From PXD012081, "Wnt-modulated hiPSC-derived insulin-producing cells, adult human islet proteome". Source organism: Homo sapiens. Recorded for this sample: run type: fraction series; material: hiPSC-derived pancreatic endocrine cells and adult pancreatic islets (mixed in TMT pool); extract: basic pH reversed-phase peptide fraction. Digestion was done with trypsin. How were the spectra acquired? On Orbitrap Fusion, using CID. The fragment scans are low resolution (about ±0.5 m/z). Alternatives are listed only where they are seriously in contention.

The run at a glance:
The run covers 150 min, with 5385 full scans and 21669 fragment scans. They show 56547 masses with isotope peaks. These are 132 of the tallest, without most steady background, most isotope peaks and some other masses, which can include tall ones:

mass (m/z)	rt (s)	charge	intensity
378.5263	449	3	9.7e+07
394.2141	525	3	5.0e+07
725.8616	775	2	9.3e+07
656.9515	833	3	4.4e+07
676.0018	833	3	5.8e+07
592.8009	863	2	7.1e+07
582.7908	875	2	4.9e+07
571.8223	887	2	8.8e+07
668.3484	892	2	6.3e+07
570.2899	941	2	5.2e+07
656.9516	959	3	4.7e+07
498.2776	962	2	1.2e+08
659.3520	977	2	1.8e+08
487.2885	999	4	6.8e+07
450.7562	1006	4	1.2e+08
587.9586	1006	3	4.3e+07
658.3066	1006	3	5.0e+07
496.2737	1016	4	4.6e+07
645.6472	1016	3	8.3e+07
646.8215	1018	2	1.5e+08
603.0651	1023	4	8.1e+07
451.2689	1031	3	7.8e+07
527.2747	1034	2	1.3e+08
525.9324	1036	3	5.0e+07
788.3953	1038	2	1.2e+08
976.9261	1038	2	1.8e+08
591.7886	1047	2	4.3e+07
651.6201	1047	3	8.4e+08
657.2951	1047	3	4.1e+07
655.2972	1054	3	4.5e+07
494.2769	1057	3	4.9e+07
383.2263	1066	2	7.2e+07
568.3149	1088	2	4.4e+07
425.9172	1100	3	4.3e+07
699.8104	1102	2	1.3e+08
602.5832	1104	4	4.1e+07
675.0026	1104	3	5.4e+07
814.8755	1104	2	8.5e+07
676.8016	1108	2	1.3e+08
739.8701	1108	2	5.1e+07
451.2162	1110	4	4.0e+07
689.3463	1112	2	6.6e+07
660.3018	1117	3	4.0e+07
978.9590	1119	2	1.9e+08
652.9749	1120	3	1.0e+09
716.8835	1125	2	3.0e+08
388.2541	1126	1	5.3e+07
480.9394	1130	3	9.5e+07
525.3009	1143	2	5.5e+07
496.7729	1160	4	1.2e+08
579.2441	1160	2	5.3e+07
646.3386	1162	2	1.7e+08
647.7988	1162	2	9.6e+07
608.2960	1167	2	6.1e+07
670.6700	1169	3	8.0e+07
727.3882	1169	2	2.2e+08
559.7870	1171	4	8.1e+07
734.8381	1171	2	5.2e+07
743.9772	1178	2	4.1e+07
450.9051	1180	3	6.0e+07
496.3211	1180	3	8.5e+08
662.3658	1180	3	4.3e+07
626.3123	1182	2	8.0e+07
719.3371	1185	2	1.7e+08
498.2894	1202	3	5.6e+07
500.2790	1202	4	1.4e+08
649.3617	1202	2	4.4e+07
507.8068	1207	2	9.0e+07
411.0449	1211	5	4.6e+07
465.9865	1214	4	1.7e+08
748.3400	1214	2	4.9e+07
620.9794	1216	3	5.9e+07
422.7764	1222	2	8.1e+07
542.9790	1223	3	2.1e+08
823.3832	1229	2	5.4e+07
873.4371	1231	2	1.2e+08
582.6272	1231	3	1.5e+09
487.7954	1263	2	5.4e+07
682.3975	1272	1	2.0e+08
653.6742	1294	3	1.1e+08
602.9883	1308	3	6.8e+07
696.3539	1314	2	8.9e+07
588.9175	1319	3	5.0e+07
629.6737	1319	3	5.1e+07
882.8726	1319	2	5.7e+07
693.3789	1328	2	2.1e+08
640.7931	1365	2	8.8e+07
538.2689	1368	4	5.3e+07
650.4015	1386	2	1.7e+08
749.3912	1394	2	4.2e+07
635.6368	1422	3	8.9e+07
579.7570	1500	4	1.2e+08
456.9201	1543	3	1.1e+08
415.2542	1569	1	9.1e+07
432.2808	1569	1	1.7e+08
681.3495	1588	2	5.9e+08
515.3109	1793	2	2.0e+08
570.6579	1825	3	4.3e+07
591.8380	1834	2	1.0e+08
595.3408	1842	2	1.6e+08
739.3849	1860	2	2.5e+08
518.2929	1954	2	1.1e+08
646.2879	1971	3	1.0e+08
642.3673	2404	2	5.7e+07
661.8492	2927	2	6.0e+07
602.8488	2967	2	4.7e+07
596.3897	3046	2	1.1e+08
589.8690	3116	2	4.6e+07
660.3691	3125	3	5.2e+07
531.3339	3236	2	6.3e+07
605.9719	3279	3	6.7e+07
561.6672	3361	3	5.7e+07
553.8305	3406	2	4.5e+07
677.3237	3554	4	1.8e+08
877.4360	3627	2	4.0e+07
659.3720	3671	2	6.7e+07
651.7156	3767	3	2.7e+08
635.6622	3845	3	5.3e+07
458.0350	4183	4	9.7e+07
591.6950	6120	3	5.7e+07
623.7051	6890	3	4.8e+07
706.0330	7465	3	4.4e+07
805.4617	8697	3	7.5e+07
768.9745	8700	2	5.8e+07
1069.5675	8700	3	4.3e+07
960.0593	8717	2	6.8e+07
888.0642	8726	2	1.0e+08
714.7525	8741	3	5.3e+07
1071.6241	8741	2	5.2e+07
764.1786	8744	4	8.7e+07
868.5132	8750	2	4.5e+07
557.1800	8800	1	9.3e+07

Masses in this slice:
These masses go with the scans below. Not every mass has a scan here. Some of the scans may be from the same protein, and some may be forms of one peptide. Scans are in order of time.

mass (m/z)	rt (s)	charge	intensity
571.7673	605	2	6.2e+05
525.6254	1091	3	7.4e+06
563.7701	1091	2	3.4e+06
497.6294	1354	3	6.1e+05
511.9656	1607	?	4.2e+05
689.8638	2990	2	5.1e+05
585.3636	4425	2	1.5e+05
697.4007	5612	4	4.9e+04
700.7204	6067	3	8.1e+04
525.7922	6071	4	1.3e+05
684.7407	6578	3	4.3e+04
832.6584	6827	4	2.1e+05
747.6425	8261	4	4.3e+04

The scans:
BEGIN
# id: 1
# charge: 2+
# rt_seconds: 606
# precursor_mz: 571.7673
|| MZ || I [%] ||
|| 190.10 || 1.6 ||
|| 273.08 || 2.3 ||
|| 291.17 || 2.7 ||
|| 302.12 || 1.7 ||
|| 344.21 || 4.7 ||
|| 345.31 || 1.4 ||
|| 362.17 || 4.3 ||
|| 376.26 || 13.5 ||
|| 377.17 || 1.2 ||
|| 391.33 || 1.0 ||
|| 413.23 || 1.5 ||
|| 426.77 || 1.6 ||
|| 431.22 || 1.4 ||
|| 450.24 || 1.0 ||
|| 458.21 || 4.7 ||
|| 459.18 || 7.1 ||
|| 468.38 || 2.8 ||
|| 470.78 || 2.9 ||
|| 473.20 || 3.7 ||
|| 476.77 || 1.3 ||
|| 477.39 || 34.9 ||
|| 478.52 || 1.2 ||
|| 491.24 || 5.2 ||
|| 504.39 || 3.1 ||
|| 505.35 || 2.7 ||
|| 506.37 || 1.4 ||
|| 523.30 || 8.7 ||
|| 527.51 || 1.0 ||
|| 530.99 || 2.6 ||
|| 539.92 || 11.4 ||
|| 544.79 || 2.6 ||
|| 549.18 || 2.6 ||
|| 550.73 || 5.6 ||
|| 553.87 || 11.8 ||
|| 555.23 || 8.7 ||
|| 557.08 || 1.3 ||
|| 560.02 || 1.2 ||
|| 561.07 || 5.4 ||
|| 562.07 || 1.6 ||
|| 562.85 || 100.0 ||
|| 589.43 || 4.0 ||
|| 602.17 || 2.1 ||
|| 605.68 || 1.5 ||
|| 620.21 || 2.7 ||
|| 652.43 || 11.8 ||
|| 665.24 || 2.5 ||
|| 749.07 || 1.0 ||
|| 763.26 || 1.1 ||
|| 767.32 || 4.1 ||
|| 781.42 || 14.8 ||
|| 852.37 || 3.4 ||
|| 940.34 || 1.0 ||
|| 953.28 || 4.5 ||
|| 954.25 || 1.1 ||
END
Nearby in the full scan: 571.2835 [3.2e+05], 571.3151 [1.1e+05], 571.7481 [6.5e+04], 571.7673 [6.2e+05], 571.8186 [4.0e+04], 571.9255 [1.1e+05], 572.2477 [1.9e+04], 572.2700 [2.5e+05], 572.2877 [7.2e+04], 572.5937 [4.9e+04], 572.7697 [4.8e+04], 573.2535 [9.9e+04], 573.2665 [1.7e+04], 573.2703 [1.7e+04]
Peak labels:
ion	m/z
y1	376.26
y2	523.30
y3	652.43
y4	781.42
y5	852.37
y6++	477.39
b2	291.17
b3	362.17
b4	491.24
b5	620.21
b6	767.32
b2-H2O	273.08
b3-H2O	344.21
b4-H2O	473.20
b5-H2O	602.17
p-H2O++	562.85
y1 isotope	377.17
Hits: {"[Acetyl]-M[Oxidation]TAEEM[Oxidation]K[TMT6plex]": "99%"}
Source protein: Peptidyl-prolyl cis-trans isomerase FKBP4 (FKBP4, Q02790)

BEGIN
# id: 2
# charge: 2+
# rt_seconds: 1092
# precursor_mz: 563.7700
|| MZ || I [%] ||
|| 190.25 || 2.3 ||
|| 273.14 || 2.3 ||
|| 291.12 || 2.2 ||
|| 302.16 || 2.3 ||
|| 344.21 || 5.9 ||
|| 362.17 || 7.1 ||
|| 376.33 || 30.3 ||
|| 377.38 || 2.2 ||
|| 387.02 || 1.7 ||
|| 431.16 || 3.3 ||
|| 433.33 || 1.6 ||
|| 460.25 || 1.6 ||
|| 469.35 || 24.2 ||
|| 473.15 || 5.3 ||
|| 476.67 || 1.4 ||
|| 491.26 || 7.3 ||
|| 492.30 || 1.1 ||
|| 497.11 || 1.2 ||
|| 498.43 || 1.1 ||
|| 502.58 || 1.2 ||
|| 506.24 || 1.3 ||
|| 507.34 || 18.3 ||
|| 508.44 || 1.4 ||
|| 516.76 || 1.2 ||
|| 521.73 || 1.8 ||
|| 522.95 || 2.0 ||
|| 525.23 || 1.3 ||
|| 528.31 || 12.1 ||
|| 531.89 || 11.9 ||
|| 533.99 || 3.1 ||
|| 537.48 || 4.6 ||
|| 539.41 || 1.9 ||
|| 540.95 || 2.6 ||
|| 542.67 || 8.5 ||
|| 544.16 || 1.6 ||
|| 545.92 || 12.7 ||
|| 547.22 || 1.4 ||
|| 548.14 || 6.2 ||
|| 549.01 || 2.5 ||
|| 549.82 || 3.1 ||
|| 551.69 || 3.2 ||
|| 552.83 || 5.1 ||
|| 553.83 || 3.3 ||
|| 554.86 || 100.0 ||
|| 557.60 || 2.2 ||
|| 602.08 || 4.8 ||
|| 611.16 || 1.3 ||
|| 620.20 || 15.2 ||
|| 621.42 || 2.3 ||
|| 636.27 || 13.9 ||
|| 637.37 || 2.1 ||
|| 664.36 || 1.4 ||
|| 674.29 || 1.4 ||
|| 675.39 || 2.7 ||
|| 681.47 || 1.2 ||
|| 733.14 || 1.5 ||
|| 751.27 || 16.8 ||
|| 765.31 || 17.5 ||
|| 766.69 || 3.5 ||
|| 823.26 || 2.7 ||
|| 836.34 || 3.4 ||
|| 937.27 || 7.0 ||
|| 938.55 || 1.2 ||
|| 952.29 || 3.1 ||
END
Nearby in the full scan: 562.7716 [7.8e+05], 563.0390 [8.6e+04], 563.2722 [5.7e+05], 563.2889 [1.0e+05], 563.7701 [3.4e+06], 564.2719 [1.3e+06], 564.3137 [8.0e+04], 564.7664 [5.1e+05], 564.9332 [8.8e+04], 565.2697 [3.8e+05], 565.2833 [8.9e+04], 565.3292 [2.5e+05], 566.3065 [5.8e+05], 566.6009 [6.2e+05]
Compared with scan 1, the neutral mass is about 15.99 Da lighter. Shared peaks include that scan's b2, b3, b4, b5 and y1. Moved by the same mass: that scan's b6 to 751.27, y2 to 507.34, y3 to 636.27, y4 to 765.31, y5 to 836.34.
Peak labels:
ion	m/z
y1	376.33
y2	507.34
y3	636.27
y4	765.31
y5	836.34
y6++	469.35
b2	291.12
b3	362.17
b4	491.26
b5	620.20
b6	751.27
b2-H2O	273.14
b3-H2O	344.21
b4-H2O	473.15
b5-H2O	602.08
p-H2O++	554.86
y1 isotope	377.38
b4 isotope	492.30
y2 isotope	508.44
y3 isotope	637.37
Hits: {"[Acetyl]-M[Oxidation]TAEEMK[TMT6plex]": "99%"}
Source protein: Peptidyl-prolyl cis-trans isomerase FKBP4 (FKBP4, Q02790)

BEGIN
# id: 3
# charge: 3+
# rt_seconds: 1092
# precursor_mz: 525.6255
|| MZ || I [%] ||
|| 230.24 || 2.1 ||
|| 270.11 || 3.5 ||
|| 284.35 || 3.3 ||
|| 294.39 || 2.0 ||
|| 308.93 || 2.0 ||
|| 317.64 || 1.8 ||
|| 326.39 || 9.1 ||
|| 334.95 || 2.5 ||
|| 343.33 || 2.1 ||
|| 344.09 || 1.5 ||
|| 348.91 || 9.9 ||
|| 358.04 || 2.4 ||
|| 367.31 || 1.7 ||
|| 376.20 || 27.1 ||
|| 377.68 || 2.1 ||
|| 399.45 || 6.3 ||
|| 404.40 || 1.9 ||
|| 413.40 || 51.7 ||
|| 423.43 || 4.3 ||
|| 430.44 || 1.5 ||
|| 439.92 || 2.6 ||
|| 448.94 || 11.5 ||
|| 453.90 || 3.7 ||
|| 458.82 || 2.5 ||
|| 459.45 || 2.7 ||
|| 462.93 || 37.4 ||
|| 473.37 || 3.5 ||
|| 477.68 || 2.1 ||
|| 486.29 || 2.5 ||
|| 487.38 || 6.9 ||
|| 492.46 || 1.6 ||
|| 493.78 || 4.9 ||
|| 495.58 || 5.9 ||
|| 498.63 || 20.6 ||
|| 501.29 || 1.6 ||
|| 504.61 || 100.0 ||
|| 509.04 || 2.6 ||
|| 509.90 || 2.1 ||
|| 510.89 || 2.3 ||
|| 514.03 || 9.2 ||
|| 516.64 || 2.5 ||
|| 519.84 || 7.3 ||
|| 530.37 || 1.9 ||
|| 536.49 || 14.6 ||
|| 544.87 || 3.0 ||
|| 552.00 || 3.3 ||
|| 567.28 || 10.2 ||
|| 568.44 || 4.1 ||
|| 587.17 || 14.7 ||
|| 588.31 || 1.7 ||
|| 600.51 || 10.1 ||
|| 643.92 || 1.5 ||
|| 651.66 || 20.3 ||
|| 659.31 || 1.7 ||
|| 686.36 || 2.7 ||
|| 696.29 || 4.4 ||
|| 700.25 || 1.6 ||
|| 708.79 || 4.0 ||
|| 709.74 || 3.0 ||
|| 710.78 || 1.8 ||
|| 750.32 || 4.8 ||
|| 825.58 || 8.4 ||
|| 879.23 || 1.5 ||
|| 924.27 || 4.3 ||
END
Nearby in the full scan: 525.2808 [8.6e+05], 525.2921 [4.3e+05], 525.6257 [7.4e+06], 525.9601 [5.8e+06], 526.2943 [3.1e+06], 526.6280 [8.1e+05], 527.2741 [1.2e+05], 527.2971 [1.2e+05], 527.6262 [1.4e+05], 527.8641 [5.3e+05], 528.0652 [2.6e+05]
Peak labels:
ion	m/z
y1	376.20
y3++	326.39
y4	750.32
y6++	504.61
b1	343.33
b3	567.28
b4	696.29
b4++	348.91
b5	825.58
b5++	413.40
b6++	462.93
b7++	536.49
b8++	600.51
y2-H2O	486.29
b3 isotope	568.44
Hits: {"[TMT6plex]-LSHEEVM[Oxidation]QK[TMT6plex]": "99%"}
Source protein: Required for meiotic nuclear division protein 1 homolog (RMND1, Q9NWS8)

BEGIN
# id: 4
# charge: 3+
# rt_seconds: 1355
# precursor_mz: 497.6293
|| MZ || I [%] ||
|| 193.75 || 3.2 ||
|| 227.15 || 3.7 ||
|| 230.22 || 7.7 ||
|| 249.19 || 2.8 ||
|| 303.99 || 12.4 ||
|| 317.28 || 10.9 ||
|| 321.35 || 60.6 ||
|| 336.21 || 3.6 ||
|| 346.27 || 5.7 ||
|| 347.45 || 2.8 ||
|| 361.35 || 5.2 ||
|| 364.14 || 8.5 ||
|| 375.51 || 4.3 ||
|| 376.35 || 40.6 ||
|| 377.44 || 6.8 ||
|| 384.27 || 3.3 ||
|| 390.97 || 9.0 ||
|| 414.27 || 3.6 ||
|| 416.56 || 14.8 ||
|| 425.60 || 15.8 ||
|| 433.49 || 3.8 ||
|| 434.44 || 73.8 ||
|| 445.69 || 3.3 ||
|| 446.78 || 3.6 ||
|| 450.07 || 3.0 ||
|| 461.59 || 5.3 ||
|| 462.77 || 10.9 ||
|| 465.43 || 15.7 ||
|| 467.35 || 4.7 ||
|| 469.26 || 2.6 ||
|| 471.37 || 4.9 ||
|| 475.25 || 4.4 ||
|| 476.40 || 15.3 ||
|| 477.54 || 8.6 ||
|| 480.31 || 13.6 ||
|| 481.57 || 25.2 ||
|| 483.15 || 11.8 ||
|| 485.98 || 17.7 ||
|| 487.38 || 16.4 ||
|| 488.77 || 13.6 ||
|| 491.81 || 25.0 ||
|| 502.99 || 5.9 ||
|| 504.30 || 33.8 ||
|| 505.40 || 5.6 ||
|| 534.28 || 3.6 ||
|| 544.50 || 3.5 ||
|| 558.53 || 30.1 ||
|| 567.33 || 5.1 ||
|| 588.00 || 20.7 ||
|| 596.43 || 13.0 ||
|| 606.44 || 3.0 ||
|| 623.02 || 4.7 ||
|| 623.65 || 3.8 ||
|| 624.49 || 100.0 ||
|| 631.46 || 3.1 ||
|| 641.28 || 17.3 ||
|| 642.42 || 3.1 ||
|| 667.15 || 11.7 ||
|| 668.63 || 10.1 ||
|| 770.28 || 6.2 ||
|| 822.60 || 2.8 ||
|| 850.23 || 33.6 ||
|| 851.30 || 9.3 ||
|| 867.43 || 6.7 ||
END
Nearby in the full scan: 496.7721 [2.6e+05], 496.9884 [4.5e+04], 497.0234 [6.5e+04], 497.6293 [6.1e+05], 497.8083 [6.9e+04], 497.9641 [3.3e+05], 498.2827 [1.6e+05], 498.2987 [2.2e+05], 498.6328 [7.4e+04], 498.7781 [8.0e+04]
Peak labels:
ion	m/z
y1	376.35
y2	504.30
y3	641.28
y3++	321.35
y5	867.43
y5++	434.44
y8++	588.00
b1	317.28
b2	414.27
b4	624.49
b5++	361.35
b8++	558.53
y2-NH3	487.38
b4-H2O	606.44
b4-H2O++	303.99
p-H2O+++	491.81
y1 isotope	377.44
y2 isotope	505.40
y3 isotope	642.42
Hits: {"[TMT6plex]-SPPLPEHQK[TMT6plex]": "99%"}
Source protein: Chromosome alignment-maintaining phosphoprotein 1 (CHAMP1, Q96JM3)

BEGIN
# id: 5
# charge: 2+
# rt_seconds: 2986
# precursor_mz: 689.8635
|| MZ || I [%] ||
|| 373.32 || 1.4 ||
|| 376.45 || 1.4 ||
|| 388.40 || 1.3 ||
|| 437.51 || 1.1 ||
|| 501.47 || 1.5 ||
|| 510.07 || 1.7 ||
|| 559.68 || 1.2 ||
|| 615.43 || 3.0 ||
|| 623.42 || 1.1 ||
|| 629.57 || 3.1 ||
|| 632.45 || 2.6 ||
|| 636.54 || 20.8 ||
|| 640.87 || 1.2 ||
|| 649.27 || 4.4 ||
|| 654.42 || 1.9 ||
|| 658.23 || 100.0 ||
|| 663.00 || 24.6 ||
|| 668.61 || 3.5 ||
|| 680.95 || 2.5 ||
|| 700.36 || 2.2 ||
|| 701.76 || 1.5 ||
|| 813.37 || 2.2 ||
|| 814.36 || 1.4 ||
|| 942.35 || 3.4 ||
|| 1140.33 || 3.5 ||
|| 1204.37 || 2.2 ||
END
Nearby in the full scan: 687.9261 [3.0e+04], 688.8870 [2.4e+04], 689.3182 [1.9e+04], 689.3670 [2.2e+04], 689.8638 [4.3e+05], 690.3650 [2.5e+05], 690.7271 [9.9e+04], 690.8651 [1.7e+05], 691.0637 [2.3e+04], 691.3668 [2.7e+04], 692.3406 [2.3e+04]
Peak labels:
ion	m/z
b4	629.57
b5	700.36
b6	813.37
b7	942.35
b9	1204.37
p-H2O++	680.95
b6 isotope	814.36
Hits: {"[TMT6plex]-SALQALEM[Oxidation]DR": "90%"}
Source protein: Spliceosome associated factor 3, U4/U6 recycling protein (SART3, Q15020)

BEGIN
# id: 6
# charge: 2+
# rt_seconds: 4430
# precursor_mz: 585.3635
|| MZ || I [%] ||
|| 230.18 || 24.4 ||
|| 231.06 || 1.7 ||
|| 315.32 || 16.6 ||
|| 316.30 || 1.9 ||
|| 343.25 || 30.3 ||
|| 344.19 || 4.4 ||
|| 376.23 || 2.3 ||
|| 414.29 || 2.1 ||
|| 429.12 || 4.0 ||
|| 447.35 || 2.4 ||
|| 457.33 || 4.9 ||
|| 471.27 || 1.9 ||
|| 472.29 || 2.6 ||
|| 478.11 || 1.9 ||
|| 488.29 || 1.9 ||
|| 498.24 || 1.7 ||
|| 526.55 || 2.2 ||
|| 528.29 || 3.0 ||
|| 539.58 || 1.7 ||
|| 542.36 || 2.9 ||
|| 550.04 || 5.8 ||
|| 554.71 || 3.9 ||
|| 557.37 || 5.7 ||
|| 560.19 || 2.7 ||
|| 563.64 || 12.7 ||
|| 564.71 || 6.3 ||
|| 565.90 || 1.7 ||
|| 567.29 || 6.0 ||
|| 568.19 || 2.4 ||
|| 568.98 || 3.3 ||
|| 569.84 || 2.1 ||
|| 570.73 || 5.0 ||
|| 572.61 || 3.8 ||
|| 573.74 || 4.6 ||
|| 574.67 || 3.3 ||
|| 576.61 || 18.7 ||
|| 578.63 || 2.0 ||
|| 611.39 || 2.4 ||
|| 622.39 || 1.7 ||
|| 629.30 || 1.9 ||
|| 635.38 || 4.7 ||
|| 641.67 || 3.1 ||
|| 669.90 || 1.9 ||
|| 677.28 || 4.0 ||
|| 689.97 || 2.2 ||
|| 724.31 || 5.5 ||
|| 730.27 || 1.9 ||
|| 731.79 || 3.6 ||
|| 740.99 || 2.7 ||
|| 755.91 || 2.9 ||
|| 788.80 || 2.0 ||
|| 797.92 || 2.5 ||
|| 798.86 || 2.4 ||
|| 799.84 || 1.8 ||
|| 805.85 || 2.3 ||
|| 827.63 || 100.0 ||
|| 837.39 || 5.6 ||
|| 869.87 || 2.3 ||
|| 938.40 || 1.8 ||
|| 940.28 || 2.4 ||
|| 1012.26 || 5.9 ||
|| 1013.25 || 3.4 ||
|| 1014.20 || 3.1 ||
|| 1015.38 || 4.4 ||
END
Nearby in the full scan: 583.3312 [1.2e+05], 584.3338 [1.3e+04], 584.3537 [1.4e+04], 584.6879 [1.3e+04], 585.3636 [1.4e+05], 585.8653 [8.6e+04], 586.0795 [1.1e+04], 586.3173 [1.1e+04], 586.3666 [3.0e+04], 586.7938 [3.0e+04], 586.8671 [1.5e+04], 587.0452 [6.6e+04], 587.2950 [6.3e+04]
Peak labels:
ion	m/z
y9	827.63
b1	343.25
b5	611.39
b6	724.31
b7	837.39
y5-NH3	542.36
a1	315.32
p-H2O++	576.61
Hits: {"[TMT6plex]-LPGGGILTGR": "99%"}
Source protein: P2X purinoceptor 3 (P2RX3, P56373)

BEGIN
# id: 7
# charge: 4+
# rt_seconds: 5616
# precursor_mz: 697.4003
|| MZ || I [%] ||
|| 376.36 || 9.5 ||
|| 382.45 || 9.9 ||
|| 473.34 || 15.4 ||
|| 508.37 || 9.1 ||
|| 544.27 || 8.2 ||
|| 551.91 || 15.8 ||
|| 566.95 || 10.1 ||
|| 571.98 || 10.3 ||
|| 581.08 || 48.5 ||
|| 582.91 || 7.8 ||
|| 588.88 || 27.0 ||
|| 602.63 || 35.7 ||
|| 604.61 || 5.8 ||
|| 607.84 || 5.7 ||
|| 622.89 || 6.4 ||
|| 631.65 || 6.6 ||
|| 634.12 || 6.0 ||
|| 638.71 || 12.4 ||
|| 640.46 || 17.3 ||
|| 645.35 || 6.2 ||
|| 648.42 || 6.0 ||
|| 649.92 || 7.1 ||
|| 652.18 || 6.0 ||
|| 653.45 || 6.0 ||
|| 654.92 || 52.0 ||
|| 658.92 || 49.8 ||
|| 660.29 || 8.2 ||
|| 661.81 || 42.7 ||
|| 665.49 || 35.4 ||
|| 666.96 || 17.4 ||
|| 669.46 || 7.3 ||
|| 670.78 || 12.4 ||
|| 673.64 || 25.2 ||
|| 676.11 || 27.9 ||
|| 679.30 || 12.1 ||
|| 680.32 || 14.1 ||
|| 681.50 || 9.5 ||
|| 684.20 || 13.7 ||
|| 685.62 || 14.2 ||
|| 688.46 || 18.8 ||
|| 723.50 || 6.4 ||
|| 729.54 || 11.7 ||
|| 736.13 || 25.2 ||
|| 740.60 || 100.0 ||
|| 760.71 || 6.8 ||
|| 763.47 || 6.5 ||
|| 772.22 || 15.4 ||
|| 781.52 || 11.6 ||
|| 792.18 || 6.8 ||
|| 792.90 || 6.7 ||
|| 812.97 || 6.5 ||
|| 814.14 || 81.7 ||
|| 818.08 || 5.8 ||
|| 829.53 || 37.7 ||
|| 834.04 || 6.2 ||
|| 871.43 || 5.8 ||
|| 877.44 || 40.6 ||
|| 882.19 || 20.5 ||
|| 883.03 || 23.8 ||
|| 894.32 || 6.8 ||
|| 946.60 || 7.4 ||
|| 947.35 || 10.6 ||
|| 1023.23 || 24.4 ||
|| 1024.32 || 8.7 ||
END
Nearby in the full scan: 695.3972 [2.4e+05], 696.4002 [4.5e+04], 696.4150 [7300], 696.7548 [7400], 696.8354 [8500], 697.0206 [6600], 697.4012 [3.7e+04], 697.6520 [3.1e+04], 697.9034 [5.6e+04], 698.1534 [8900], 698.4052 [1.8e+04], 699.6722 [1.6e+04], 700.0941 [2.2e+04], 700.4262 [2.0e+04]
Peak labels:
ion	m/z
y1	376.36
y2	473.34
y5++	508.37
y6++	551.91
y7++	602.63
y8++	658.92
y9++	740.60
y10++	814.14
y11+++	588.88
y12++	947.35
y18+++	829.53
b5	680.32
b6	781.52
b7	894.32
b9++	581.08
b11++	736.13
b16+++	729.54
b17+++	772.22
b6-H2O	763.47
b9-H2O++	571.98
b14-H2O++ or b7-NH3	877.44
Hits: {"[TMT6plex]-APPNATLEHFYLTSGK[TMT6plex]QPK[TMT6plex]": "99%"}
Source protein: Ceramide synthase 2 (CERS2, Q96G23)

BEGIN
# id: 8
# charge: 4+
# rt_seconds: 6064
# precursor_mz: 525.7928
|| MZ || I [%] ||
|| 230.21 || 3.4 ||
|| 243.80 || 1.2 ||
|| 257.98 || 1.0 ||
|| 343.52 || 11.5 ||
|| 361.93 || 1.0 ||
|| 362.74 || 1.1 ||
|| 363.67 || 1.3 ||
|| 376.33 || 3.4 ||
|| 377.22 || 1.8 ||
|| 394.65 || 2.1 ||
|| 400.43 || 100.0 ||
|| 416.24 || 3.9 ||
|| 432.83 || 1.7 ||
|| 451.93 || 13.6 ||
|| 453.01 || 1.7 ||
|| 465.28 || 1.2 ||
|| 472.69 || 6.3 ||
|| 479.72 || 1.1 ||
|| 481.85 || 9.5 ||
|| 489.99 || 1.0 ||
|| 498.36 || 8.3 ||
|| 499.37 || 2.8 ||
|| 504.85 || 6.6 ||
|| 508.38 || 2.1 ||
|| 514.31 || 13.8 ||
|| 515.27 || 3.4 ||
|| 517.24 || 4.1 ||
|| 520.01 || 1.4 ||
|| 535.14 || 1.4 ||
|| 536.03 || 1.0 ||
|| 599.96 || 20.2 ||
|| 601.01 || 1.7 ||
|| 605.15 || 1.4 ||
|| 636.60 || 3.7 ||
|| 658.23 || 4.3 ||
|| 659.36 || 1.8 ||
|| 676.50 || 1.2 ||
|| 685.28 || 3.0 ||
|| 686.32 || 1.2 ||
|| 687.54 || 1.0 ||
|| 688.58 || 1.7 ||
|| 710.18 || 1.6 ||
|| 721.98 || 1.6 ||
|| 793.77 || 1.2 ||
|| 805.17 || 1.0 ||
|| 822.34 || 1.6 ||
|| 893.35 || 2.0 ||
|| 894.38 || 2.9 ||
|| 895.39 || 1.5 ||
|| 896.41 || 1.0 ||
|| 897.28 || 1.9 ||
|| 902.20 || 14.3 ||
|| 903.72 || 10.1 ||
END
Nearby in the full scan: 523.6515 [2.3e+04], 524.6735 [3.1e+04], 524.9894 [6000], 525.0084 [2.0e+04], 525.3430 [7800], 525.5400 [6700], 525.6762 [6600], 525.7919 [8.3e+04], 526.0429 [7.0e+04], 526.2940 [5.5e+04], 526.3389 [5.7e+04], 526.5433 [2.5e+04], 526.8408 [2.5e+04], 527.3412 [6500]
Peak labels:
ion	m/z
y4	498.36
y5	658.23
y7	902.20
y7++	451.93
b2	514.31
b6++	599.96
b6+++	400.43
b8+++	481.85
y4 isotope	499.37
b2 isotope	515.27
y5 isotope	659.36
Hits: {"[TMT6plex]-FHPDK[TMT6plex]DPFC[Carbamidomethyl]PILR": "99%"}
Source protein: P2X purinoceptor 3 (P2RX3, P56373)

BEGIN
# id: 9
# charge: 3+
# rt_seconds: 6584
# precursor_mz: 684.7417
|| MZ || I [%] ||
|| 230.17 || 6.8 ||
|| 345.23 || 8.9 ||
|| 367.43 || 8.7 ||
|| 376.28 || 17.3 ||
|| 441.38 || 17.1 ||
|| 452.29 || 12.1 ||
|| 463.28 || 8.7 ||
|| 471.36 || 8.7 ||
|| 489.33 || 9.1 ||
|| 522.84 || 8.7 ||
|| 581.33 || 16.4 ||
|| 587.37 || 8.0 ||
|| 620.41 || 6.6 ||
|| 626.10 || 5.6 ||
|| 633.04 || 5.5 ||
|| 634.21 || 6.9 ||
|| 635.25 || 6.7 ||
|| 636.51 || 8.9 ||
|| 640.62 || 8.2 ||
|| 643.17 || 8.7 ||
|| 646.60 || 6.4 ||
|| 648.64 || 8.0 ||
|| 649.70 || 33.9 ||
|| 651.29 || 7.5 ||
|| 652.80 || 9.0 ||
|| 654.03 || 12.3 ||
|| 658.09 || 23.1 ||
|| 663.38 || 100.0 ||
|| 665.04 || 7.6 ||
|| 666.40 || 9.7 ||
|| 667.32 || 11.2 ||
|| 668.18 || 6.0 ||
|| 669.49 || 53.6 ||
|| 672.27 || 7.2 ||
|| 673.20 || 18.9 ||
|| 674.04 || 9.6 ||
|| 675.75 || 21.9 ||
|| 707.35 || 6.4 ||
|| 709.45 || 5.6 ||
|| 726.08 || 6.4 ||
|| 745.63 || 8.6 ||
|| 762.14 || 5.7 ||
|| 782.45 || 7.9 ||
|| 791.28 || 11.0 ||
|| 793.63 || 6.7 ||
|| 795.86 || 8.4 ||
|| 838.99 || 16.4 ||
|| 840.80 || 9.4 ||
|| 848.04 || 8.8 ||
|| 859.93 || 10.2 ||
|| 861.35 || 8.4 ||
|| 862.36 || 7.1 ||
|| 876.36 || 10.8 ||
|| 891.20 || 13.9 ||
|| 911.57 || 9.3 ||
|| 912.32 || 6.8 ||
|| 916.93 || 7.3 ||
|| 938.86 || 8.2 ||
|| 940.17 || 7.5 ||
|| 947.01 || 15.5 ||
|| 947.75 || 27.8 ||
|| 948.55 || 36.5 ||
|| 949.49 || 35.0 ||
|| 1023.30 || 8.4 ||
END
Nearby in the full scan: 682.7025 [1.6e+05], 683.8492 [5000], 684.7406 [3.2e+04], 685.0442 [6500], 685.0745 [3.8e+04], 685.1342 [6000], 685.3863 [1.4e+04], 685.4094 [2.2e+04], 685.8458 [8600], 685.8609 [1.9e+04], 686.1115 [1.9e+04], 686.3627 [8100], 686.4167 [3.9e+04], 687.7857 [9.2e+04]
Peak labels:
ion	m/z
y1	376.28
y2++	367.43
y5++	581.33
y10++	876.36
b3	471.36
b4	634.21
b10++	838.99
y8-H2O++	782.45
b9-H2O++	651.29
Hits: {"[TMT6plex]-AAVYQEWLEK[TMT6plex]K[TMT6plex]": "90%"}
Source protein: Microtubule-associated protein 9 (MAP9, Q49MG5)

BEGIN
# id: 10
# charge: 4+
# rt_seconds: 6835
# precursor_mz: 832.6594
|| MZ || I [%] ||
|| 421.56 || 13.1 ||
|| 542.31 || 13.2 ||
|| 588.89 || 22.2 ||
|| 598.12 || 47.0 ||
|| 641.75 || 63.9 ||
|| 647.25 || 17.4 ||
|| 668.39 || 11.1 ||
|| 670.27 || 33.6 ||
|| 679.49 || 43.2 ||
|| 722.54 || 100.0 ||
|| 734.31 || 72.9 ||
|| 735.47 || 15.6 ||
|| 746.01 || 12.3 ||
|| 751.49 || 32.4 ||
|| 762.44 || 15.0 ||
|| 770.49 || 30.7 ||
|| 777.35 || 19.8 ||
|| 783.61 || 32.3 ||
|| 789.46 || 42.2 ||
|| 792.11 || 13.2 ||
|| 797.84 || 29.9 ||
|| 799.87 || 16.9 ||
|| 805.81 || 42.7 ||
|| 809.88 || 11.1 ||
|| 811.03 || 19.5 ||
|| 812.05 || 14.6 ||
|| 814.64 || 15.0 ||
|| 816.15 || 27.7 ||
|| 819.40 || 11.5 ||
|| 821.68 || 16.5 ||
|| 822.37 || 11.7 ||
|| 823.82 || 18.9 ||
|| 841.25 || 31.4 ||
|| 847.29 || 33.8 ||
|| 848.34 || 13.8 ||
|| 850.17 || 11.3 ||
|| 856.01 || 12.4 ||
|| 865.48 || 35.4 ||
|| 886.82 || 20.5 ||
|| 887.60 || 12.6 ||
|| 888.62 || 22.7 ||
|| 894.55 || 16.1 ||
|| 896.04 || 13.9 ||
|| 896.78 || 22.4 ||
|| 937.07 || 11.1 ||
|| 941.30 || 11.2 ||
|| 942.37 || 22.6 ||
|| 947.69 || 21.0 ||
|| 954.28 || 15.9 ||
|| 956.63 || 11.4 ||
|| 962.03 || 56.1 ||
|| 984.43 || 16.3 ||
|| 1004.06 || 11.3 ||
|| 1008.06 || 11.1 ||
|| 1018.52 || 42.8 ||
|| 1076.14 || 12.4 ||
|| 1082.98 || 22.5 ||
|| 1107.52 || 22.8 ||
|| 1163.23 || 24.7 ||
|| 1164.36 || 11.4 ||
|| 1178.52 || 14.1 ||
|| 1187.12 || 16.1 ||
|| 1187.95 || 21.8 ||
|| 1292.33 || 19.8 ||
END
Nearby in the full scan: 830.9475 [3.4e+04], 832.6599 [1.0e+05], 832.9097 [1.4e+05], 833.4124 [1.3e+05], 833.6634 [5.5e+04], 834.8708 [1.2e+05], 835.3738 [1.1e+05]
Peak labels:
ion	m/z
y5	647.25
y6	734.31
y7	847.29
y10	1163.23
y11	1292.33
y16++	956.63
y19++	1107.52
y20+++	792.11
b3	542.31
b5	770.49
b6	841.25
b7	954.28
b12++	777.35
b14+++	598.12
b15++	962.03
b15+++	641.75
b16++	1018.52
b16+++	679.49
b17++	1082.98
b17+++	722.54
b18+++	751.49
b19+++	789.46
b21+++	865.48
b22+++	894.55
y6 isotope	735.47
y7 isotope	848.34
y10 isotope	1164.36
Hits: {"[TMT6plex]-LQAVEALC[Carbamidomethyl]SSQHTHMIESNDISEETIR": "99%"}
Source protein: CAP-Gly domain-containing linker protein 2 (CLIP2, Q9UDT6)

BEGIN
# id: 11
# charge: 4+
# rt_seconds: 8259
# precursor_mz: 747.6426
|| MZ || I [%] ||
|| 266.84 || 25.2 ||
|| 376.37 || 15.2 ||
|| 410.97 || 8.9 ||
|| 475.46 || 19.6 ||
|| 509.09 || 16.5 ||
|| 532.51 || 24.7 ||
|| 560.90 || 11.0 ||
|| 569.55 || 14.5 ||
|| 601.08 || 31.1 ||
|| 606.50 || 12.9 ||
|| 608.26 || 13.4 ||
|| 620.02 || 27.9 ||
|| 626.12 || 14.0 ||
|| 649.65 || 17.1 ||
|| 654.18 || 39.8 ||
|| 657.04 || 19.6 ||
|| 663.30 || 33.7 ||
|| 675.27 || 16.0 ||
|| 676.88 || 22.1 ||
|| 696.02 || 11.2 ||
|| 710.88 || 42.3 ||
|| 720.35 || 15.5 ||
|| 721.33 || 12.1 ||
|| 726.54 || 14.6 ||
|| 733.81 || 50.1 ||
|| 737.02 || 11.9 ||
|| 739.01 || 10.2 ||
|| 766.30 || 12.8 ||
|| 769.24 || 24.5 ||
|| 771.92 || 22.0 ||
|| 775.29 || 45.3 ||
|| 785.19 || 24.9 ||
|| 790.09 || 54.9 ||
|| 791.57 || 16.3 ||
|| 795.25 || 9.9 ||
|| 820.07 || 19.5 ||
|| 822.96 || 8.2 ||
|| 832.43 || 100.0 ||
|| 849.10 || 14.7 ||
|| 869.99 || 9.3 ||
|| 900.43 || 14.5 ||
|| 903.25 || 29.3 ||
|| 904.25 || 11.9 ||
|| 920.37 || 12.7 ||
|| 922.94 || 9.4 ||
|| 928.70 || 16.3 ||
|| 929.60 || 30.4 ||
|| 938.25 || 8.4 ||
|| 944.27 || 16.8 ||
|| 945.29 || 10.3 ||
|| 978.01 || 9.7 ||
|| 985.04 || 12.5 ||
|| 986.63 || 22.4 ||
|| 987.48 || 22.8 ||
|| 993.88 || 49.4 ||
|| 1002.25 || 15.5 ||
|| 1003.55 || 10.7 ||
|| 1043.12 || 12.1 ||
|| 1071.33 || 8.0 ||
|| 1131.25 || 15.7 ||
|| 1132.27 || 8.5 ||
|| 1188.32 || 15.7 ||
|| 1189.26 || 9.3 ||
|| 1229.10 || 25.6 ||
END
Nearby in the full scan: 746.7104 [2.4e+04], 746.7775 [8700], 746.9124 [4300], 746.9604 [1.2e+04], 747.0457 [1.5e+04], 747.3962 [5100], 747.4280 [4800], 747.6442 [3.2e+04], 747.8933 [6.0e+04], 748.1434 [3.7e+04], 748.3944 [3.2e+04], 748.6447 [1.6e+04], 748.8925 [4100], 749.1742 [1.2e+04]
Peak labels:
ion	m/z
y2++	266.84
y8++	560.90
y11++	710.88
y12++	775.29
y14++	900.43
y16++	993.88
y17++	1043.12
b4	675.27
b5	790.09
b6	903.25
b7	1002.25
b8	1131.25
b9	1188.32
b10++	663.30
b11++	720.35
b12++	785.19
b16++	978.01
y10++ or b10-H2O++	654.18
y13++ or b13-H2O++	832.43
b6 isotope	904.25
b8 isotope	1132.27
b9 isotope	1189.26
Hits: {"[TMT6plex]-GSWDDLVEGHNELSVSTLTADK[TMT6plex]R": "99%"}
Source protein: Activating signal cointegrator 1 complex subunit 3 (ASCC3, Q8N3C0)

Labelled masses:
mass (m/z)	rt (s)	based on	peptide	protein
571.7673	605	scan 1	[Acetyl]-M[Oxidation]TAEEM[Oxidation]K[TMT6plex]	FKBP4
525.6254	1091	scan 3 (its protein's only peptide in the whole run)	[TMT6plex]-LSHEEVM[Oxidation]QK[TMT6plex]	RMND1 (rests on one peptide)
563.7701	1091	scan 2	[Acetyl]-M[Oxidation]TAEEMK[TMT6plex]	FKBP4
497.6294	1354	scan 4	[TMT6plex]-SPPLPEHQK[TMT6plex]	CHAMP1
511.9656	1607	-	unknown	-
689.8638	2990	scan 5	[TMT6plex]-SALQALEM[Oxidation]DR	SART3
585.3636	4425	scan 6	[TMT6plex]-LPGGGILTGR	P2RX3
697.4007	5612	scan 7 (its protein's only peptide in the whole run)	[TMT6plex]-APPNATLEHFYLTSGK[TMT6plex]QPK[TMT6plex]	CERS2 (rests on one peptide)
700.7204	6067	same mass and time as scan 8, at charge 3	[TMT6plex]-FHPDK[TMT6plex]DPFC[Carbamidomethyl]PILR	P2RX3
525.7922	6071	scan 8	[TMT6plex]-FHPDK[TMT6plex]DPFC[Carbamidomethyl]PILR	P2RX3
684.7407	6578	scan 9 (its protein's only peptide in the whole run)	[TMT6plex]-AAVYQEWLEK[TMT6plex]K[TMT6plex]	MAP9 (rests on one peptide)
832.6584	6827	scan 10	[TMT6plex]-LQAVEALC[Carbamidomethyl]SSQHTHMIESNDISEETIR	CLIP2
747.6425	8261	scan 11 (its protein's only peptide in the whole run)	[TMT6plex]-GSWDDLVEGHNELSVSTLTADK[TMT6plex]R	ASCC3 (rests on one peptide)

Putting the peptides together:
- Scans 6 and 8: 2 peptides of P2X purinoceptor 3 (P2RX3, P56373). These scans cover residues 127-136 and 205-217 of its 397 residues.